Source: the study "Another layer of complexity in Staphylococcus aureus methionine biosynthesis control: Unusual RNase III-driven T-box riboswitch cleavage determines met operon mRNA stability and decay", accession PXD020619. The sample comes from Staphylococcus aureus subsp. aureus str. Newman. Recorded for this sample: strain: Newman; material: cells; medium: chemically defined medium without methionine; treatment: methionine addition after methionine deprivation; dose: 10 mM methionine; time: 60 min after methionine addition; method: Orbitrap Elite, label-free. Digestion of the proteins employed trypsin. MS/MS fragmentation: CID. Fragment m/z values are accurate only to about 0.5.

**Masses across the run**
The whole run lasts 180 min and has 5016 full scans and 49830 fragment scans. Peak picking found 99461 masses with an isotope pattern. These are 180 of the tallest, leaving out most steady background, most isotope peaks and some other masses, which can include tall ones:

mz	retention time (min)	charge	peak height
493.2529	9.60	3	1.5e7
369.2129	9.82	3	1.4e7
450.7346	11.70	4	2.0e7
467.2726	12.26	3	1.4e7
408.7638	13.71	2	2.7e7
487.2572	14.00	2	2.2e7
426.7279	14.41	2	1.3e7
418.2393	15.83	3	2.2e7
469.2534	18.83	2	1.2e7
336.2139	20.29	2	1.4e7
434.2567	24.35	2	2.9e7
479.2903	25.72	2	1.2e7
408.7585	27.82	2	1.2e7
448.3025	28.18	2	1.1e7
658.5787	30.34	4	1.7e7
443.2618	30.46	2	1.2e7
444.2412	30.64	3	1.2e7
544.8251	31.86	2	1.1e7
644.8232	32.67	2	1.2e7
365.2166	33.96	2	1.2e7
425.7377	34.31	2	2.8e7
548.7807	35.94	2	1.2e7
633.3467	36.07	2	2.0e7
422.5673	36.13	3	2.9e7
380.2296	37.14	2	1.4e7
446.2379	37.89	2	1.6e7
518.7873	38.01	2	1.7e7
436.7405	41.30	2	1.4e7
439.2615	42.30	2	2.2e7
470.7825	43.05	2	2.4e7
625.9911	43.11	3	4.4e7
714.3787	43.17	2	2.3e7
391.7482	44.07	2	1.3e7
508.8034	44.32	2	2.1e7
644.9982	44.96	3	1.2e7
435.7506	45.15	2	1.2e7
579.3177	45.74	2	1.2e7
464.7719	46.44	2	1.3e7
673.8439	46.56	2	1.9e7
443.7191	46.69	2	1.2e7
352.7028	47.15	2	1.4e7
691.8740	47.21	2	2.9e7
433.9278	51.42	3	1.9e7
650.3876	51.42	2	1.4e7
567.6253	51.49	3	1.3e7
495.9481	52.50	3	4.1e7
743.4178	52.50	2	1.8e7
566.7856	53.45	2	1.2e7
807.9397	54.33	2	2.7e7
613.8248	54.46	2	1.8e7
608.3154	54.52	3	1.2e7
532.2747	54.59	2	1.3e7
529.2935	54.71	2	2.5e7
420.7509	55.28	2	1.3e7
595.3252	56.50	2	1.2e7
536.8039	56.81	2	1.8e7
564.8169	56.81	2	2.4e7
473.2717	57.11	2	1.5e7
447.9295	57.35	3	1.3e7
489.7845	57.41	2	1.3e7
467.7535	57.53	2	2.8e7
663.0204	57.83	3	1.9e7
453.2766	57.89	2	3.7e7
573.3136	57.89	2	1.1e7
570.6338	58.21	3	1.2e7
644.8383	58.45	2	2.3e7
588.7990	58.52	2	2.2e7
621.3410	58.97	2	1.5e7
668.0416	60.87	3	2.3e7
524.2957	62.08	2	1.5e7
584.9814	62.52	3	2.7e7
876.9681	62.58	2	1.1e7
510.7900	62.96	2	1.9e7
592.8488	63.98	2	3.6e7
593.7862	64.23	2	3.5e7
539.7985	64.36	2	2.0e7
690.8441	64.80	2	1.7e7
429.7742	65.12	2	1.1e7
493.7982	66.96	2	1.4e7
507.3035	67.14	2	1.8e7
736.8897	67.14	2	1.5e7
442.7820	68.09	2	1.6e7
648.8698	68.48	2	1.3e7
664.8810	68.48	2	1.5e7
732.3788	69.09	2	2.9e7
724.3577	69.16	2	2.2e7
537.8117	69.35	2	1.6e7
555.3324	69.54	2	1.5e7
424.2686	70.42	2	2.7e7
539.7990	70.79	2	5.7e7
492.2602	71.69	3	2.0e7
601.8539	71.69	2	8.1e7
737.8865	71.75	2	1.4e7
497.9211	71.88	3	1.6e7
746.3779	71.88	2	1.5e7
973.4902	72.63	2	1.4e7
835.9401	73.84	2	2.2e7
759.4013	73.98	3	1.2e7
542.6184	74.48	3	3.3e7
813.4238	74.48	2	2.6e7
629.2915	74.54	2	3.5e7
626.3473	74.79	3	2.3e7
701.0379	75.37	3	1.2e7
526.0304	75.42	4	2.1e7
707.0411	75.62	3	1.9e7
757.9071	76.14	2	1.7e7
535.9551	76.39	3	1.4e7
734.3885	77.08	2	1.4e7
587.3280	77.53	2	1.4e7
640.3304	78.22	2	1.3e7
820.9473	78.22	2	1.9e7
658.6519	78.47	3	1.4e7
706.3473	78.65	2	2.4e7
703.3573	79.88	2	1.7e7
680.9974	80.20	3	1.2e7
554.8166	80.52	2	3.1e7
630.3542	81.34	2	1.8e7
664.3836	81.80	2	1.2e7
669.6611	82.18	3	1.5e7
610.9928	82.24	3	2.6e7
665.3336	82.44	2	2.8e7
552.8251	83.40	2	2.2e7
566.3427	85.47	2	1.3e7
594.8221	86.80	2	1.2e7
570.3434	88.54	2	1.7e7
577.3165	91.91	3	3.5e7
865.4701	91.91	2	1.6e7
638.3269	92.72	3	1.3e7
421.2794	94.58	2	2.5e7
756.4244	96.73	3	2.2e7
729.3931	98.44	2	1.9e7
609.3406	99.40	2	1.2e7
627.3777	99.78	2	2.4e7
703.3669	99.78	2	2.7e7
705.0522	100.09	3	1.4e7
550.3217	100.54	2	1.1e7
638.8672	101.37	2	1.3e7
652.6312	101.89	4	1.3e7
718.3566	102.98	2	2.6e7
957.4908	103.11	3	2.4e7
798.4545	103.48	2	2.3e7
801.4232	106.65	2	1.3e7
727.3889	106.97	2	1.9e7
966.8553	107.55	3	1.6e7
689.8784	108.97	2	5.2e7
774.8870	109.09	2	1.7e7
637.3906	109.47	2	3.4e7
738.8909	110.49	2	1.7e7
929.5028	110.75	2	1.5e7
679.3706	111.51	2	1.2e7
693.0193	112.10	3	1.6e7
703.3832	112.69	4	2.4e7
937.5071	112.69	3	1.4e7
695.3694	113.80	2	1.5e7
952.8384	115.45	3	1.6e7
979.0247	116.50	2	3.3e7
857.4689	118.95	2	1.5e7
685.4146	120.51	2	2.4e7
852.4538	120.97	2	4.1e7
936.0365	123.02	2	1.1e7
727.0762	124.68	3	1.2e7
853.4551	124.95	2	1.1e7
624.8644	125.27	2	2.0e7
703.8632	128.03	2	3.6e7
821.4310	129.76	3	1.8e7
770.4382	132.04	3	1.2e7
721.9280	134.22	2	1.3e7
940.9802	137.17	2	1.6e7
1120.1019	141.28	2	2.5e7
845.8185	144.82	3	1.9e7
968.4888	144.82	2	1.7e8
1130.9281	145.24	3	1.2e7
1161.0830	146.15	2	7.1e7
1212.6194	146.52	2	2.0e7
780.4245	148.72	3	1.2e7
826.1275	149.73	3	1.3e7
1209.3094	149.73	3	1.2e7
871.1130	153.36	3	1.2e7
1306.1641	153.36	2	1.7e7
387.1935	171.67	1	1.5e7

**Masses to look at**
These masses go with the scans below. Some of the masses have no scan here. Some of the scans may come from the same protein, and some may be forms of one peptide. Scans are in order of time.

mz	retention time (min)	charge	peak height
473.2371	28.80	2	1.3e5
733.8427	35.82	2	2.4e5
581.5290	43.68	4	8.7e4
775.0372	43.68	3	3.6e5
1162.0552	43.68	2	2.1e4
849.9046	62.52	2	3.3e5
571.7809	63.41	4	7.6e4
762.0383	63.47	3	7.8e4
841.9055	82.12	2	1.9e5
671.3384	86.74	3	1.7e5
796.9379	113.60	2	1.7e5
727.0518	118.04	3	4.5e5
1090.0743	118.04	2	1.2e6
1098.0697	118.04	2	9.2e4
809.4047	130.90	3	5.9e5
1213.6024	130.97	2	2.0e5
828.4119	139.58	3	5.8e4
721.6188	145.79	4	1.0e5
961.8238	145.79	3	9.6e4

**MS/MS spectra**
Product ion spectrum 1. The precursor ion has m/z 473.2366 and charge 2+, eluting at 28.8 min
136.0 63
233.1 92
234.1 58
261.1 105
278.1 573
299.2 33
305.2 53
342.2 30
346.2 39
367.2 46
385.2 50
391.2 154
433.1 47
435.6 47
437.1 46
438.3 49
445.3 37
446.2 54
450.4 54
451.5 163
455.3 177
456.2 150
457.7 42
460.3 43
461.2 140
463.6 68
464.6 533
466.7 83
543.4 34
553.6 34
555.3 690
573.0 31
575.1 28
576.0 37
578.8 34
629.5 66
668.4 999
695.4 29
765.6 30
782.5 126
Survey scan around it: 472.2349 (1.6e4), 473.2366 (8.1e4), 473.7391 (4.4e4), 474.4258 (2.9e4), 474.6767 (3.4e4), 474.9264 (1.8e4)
Interpretation: YNISYASK, probability 90%
Protein: Diaminopimelate decarboxylase (lysA, A0A0H3KCP4)
Labelled peaks: 234.1 [y2], 305.2 [y3], 555.3 [y5], 668.4 [y6], 782.5 [y7], 278.1 [b2], 391.2 [b3], 261.1 [b2-NH3], 460.3 [b4-H2O], 461.2 [b4-NH3], 464.6 [prec-H2O++]

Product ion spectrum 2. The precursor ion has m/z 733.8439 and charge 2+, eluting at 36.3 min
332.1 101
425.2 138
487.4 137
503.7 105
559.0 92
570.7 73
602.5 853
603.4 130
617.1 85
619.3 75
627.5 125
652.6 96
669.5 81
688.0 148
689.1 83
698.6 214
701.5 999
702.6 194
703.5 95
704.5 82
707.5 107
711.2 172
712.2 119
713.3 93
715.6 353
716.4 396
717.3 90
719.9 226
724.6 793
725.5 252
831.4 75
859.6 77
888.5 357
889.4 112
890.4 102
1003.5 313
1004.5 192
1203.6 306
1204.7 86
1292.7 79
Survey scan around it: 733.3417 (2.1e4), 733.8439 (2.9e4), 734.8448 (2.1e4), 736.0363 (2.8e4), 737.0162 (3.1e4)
Interpretation: YVSIDGGM(+15.99)SDHIR as its M+1 isotope, probability 99%
Protein: Diaminopimelate decarboxylase (lysA, A0A0H3KCP4)
Labelled peaks: 425.2 [y3], 627.5 [y5], 831.4 [y7], 888.5 [y8], 1003.5 [y9], 559.0 [y10++], 1203.6 [y11], 602.5 [y11++], 332.1 [b3-H2O], 724.6 [prec-H2O++], 889.4 [y8 iso1], 1004.5 [y9 iso1], 1204.7 [y11 iso1]

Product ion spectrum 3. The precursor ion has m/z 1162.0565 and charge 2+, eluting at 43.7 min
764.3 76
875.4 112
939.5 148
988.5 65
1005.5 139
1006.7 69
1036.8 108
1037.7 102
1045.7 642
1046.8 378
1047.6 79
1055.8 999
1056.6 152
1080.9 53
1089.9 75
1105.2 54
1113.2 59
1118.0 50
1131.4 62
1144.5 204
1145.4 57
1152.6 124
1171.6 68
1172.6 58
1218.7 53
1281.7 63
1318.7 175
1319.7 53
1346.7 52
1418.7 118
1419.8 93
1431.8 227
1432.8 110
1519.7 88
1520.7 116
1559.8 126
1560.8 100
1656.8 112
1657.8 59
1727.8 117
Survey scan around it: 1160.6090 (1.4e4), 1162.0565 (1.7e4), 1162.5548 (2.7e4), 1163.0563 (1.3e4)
Interpretation: VNPGVEAHTHEFIQTGQEDSK, probability 99%
Protein: Diaminopimelate decarboxylase (lysA, A0A0H3KCP4)
Labelled peaks: 764.3 [y7], 1005.5 [y9], 1152.6 [y10], 1281.7 [y11], 1418.7 [y12], 1519.7 [y13], 1656.8 [y14], 1727.8 [y15], 1055.8 [y19++], 1171.6 [b11], 1318.7 [b12], 1431.8 [b13], 1559.8 [b14], 1045.7 [b19++], 875.4 [y8-NH3], 988.5 [y9-NH3], 1006.7 [y9 iso1], 1172.6 [b11 iso1], 1319.7 [b12 iso1], 1419.8 [y12 iso1], 1432.8 [b13 iso1], 1560.8 [b14 iso1], 1657.8 [y14 iso1]

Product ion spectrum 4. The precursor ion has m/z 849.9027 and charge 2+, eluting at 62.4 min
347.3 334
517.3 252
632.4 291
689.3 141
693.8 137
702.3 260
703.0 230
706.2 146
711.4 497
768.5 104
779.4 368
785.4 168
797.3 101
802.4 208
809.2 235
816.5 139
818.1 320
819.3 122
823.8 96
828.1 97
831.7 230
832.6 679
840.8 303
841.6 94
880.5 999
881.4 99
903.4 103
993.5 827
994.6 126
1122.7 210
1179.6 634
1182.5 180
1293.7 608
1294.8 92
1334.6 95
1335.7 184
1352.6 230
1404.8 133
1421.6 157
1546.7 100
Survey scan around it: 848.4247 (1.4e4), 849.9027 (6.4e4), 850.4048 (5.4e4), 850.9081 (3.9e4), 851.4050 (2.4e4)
Interpretation: YNQNGELTM(+15.99)DGISLK, probability 99%
Protein: Diaminopimelate decarboxylase (lysA, A0A0H3KCP4)
Labelled peaks: 347.3 [y3], 517.3 [y5], 632.4 [y6], 779.4 [y7], 880.5 [y8], 993.5 [y9], 1122.7 [y10], 1179.6 [y11], 1293.7 [y12], 711.4 [y13++], 768.5 [y14++], 706.2 [b6], 819.3 [b7], 1182.5 [b10], 1352.6 [b12], 1404.8 [y13-NH3], 702.3 [y13-H2O++], 689.3 [b6-NH3], 802.4 [b7-NH3], 903.4 [b8-NH3], 1334.6 [b12-H2O], 1421.6 [y13 or b13-H2O], 840.8 [prec-H2O++], 881.4 [y8 iso1], 994.6 [y9 iso1], 1294.8 [y12 iso1]

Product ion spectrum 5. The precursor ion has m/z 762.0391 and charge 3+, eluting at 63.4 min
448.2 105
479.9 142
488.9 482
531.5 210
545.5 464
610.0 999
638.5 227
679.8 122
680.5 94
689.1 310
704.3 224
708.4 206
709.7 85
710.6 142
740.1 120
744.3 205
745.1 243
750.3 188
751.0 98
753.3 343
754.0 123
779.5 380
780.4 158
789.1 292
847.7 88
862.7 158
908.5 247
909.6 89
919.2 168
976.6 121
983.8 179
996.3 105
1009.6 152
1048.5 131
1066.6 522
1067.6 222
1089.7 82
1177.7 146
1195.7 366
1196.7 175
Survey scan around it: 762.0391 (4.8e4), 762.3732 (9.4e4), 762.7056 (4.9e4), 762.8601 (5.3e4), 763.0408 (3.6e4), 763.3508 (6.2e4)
Interpretation: GVHC(+57.02)HIGSQIEGTEAFIETAK, probability 99%
Protein: Diaminopimelate decarboxylase (lysA, A0A0H3KCP4)
Labelled peaks: 448.2 [y4], 708.4 [y6], 779.5 [y7], 908.5 [y8], 1009.6 [y9], 1066.6 [y10], 1195.7 [y11], 847.7 [y16++], 996.3 [y18++], 704.3 [b6], 976.6 [b9], 488.9 [b9++], 1089.7 [b10], 545.5 [b10++], 610.0 [b11++], 638.5 [b12++], 689.1 [b13++], 753.3 [b14++], 789.1 [b15++], 862.7 [b16++], 919.2 [b17++], 983.8 [b18++], 679.8 [b13-H2O++], 744.3 [b14-H2O++ or b7-NH3], 780.4 [y7 iso1], 909.6 [y8 iso1], 1067.6 [y10 iso1], 1196.7 [y11 iso1]

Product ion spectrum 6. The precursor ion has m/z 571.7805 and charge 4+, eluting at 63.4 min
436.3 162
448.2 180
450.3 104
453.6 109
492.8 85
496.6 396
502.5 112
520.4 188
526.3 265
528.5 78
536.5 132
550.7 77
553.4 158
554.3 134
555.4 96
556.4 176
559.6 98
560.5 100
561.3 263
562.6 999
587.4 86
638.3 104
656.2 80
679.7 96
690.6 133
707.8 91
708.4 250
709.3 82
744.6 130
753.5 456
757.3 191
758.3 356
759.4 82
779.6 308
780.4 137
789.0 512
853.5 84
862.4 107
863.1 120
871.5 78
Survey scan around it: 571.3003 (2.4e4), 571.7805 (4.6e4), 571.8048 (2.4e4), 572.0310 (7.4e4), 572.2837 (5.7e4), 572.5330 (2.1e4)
The same neutral mass as scan 5, in a different charge state and at about the same time. Shared peaks include that scan's b12++, b14++, b15++, b16++, y4, y6 and y7.
Interpretation: GVHC(+57.02)HIGSQIEGTEAFIETAK, probability 90%
Protein: Diaminopimelate decarboxylase (lysA, A0A0H3KCP4)
Labelled peaks: 448.2 [y4], 561.3 [y5], 708.4 [y6], 779.6 [y7], 638.3 [b12++], 753.5 [b14++], 789.0 [b15++], 862.4 [b16++], 709.3 [y6 iso1]

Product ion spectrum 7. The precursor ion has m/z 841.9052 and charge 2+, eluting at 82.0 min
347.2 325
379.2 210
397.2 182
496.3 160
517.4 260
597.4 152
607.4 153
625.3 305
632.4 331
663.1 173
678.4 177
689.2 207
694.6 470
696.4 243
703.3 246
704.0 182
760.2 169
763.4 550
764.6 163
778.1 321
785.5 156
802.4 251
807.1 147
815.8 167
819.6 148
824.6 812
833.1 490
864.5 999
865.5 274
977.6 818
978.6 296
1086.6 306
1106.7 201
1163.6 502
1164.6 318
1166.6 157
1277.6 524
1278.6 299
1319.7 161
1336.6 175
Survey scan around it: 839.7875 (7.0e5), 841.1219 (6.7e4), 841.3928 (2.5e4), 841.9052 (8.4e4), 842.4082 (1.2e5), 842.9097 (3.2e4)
Compared with scan 4, this peptide measures about 15.99 Da lighter. The peaks in common include that scan's y3, y5 and y6. Shifted by that mass: scan 4's b10 to 1166.6, b12 to 1336.6, y7 to 763.4, y8 to 864.5, y9 to 977.6.
Interpretation: YNQNGELTMDGISLK, probability 99%
Protein: Diaminopimelate decarboxylase (lysA, A0A0H3KCP4)
Labelled peaks: 347.2 [y3], 517.4 [y5], 632.4 [y6], 763.4 [y7], 864.5 [y8], 977.6 [y9], 1106.7 [y10], 1163.6 [y11], 1277.6 [y12], 703.3 [y13++], 1166.6 [b10], 1336.6 [b12], 689.2 [b6-NH3], 802.4 [b7-NH3], 833.1 [prec-H2O++], 764.6 [y7 iso1], 865.5 [y8 iso1], 978.6 [y9 iso1], 1164.6 [y11 iso1], 1278.6 [y12 iso1]

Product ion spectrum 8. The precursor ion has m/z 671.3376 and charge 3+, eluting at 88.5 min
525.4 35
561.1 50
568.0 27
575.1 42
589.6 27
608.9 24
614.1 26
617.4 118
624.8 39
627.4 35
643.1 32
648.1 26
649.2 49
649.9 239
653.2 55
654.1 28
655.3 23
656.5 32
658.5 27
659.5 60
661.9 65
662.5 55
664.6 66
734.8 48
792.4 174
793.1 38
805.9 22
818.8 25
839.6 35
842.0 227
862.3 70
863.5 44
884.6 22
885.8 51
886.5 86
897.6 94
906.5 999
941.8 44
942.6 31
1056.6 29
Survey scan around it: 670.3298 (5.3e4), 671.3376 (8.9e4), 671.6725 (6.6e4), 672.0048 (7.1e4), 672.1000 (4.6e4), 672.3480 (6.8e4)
Interpretation: no peptide assigned

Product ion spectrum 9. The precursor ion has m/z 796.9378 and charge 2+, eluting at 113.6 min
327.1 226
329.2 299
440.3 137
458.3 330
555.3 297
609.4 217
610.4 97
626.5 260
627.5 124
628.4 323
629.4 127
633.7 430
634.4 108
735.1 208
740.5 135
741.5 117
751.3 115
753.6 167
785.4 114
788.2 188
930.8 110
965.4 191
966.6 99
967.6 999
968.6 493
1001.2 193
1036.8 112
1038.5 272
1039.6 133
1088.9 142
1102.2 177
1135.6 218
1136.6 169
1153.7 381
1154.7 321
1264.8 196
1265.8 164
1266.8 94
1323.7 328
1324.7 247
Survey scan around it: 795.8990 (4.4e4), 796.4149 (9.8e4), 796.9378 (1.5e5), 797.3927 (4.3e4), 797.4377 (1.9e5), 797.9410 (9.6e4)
Interpretation: (+57.02)-VLGIDAPEIGIEPGR, probability 75%
Protein: Diaminopimelate decarboxylase (lysA, A0A0H3KCP4), if the peptide is right
Labelled peaks: 329.2 [y3], 458.3 [y4], 628.4 [y6], 967.6 [y9], 1038.5 [y10], 1153.7 [y11], 633.7 [y12++], 1323.7 [y13], 327.1 [b3], 440.3 [b4], 555.3 [b5], 626.5 [b6], 965.4 [b9], 1135.6 [b11], 1264.8 [b12], 788.2 [prec-H2O++], 627.5 [b6 iso1], 629.4 [y6 iso1], 966.6 [b9 iso1], 968.6 [y9 iso1], 1039.6 [y10 iso1], 1136.6 [b11 iso1], 1154.7 [y11 iso1], 1265.8 [b12 iso1], 1324.7 [y13 iso1]

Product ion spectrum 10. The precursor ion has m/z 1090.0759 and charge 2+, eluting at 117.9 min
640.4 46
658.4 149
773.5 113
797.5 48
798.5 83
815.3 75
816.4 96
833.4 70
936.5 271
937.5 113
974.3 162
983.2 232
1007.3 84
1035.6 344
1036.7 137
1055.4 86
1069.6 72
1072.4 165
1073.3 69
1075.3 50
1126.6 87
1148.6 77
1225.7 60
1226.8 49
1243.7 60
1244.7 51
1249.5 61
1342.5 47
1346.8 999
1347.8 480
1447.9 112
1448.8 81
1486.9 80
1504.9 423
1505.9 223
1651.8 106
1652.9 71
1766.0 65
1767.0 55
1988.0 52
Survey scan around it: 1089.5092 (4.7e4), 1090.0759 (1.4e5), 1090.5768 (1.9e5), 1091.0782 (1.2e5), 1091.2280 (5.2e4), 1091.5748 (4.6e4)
Interpretation: TIAQNFGTPTIVYDELQIR, probability 99%
Protein: Diaminopimelate decarboxylase (lysA, A0A0H3KCP4)
Labelled peaks: 658.4 [y5], 773.5 [y6], 936.5 [y7], 1035.6 [y8], 1148.6 [y9], 1346.8 [y11], 1447.9 [y12], 1504.9 [y13], 1651.8 [y14], 1766.0 [y15], 983.2 [y17++], 833.4 [b8], 1243.7 [b12], 640.4 [y5-H2O], 974.3 [y17-H2O++], 815.3 [b8-H2O], 816.4 [b8-NH3], 1126.6 [b11-H2O], 1225.7 [b12-H2O], 1988.0 [b18-NH3], 937.5 [y7 iso1], 1036.7 [y8 iso1], 1244.7 [b12 iso1], 1347.8 [y11 iso1], 1448.8 [y12 iso1], 1505.9 [y13 iso1], 1652.9 [y14 iso1], 1767.0 [y15 iso1]

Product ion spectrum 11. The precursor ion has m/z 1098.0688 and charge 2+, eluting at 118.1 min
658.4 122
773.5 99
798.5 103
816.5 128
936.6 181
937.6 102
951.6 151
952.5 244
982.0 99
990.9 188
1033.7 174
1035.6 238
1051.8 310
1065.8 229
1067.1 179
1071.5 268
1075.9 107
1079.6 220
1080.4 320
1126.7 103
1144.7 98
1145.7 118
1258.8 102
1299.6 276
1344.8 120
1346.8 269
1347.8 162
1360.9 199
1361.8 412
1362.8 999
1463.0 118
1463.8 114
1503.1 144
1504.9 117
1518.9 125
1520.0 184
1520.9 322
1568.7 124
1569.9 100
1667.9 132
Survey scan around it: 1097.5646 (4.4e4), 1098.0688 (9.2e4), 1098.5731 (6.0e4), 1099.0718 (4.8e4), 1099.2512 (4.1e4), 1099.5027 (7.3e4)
Interpretation: unassigned

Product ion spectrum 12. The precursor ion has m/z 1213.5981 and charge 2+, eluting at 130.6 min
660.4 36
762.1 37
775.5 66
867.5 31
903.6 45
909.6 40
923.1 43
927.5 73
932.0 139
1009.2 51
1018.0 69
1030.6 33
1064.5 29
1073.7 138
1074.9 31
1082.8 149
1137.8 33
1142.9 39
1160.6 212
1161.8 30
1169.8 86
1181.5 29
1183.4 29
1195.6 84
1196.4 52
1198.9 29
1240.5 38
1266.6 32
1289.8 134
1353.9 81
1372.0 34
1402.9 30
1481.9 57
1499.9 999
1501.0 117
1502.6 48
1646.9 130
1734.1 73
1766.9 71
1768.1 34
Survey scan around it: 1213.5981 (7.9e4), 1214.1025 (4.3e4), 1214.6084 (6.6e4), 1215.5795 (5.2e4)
Interpretation: YVEGDESFPIESGIKDITDAIK, probability 99%
Protein: Diaminopimelate decarboxylase (lysA, A0A0H3KCP4)
Labelled peaks: 660.4 [y6], 775.5 [y7], 903.6 [y8], 1073.7 [y10], 1160.6 [y11], 1289.8 [y12], 1402.9 [y13], 1499.9 [y14], 1646.9 [y15], 1734.1 [y16], 867.5 [y16++], 1082.8 [y20++], 927.5 [b8], 1266.6 [b11], 1766.9 [b16], 1481.9 [y14-H2O], 923.1 [y17-H2O++], 1009.2 [y19-H2O++], 909.6 [b8-H2O], 1161.8 [y11 iso1], 1501.0 [y14 iso1], 1768.1 [b16 iso1]

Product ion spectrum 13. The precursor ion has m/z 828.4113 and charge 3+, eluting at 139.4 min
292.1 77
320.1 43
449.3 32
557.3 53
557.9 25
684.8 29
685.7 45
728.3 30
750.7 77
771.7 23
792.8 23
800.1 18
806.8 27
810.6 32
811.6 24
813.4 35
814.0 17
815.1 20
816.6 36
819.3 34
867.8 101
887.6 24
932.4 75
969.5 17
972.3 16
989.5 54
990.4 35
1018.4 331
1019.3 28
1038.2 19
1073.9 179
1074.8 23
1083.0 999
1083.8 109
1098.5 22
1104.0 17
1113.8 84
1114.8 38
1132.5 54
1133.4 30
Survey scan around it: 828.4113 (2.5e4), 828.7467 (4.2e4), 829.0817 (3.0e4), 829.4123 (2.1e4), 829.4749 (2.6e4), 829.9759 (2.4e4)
Interpretation: (+57.02)-YVEGDESFPIESGIKDITDAIK, probability 35%
Protein: Diaminopimelate decarboxylase (lysA, A0A0H3KCP4), if the peptide is right
Labelled peaks: 1073.9 [y10], 750.7 [y14++], 867.8 [y16++], 932.4 [y17++], 1018.4 [y19++], 1083.0 [y20++], 1132.5 [y21++], 449.3 [b3], 1074.8 [y10 iso1]

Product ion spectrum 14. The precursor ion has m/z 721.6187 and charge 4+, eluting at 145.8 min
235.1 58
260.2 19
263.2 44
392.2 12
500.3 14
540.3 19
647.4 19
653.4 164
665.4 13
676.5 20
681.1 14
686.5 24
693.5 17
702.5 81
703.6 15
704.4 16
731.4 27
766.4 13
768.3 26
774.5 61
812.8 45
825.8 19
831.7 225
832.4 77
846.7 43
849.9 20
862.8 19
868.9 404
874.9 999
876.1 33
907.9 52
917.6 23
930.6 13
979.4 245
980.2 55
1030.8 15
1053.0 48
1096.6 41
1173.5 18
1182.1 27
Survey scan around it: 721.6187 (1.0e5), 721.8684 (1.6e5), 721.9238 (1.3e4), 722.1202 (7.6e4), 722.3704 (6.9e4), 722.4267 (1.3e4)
Interpretation: YVEGDESFPIESGIKDITDAIKSEIK, probability 99%
Protein: Diaminopimelate decarboxylase (lysA, A0A0H3KCP4)
Labelled peaks: 979.4 [y18++], 653.4 [y18+++], 1053.0 [y19++], 702.5 [y19+++], 1096.6 [y20++], 831.7 [y23+++], 263.2 [b2], 235.1 [a2], 868.9 [y24-H2O+++ or y24-NH3+++], 874.9 [y24+++ or b16-H2O++]

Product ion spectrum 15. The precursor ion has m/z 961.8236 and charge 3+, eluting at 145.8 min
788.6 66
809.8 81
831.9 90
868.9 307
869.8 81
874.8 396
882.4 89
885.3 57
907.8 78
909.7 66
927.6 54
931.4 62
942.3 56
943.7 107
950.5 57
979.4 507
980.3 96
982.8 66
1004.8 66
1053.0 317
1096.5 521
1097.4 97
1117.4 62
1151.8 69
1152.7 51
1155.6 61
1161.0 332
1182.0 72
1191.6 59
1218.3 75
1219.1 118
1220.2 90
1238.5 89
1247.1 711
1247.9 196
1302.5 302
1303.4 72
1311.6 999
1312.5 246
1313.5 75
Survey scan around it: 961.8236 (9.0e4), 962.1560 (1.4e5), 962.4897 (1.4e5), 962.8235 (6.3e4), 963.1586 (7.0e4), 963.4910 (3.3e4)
The same neutral mass as scan 14, in a different charge state and at about the same time. Shared peaks include that scan's y18++, y19++, y20++ and y23+++.
Interpretation: YVEGDESFPIESGIKDITDAIKSEIK, probability 99%
Protein: Diaminopimelate decarboxylase (lysA, A0A0H3KCP4)
Labelled peaks: 788.6 [y7], 809.8 [y15++], 979.4 [y18++], 1053.0 [y19++], 1096.5 [y20++], 1161.0 [y21++], 1218.3 [y22++], 1247.1 [y23++], 831.9 [y23+++], 1311.6 [y24++], 874.8 [y24+++ or b16-H2O++]

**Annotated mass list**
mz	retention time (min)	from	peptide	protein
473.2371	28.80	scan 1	YNISYASK	lysA
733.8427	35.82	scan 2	YVSIDGGM(+15.99)SDHIR as its M+1 isotope	lysA
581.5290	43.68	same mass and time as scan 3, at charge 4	VNPGVEAHTHEFIQTGQEDSK	lysA
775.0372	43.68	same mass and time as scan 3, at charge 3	VNPGVEAHTHEFIQTGQEDSK	lysA
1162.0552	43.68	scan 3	VNPGVEAHTHEFIQTGQEDSK	lysA
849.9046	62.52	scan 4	YNQNGELTM(+15.99)DGISLK	lysA
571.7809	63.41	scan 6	GVHC(+57.02)HIGSQIEGTEAFIETAK	lysA
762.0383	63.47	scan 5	GVHC(+57.02)HIGSQIEGTEAFIETAK	lysA
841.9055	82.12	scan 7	YNQNGELTMDGISLK	lysA
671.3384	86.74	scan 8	unassigned	-
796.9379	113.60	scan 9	(+57.02)-VLGIDAPEIGIEPGR (uncertain)	lysA, if the peptide is right
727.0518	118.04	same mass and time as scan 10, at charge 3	TIAQNFGTPTIVYDELQIR	lysA
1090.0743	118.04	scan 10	TIAQNFGTPTIVYDELQIR	lysA
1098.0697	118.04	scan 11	unassigned	-
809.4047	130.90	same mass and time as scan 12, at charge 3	YVEGDESFPIESGIKDITDAIK	lysA
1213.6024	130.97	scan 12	YVEGDESFPIESGIKDITDAIK	lysA
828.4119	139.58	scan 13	(+57.02)-YVEGDESFPIESGIKDITDAIK (only a guess)	lysA, if the peptide is right
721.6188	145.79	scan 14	YVEGDESFPIESGIKDITDAIKSEIK	lysA
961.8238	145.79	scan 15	YVEGDESFPIESGIKDITDAIKSEIK	lysA

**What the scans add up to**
- Scans 1, 2, 3, 4, 5, 6, 7, 10, 12, 14 and 15: 8 peptides of Diaminopimelate decarboxylase (lysA, A0A0H3KCP4). These scans cover residues 5-38, 55-62, 149-169, 196-216, 242-267 and 307-319 of its 421 residues. Scans 9 and 13 may belong here too.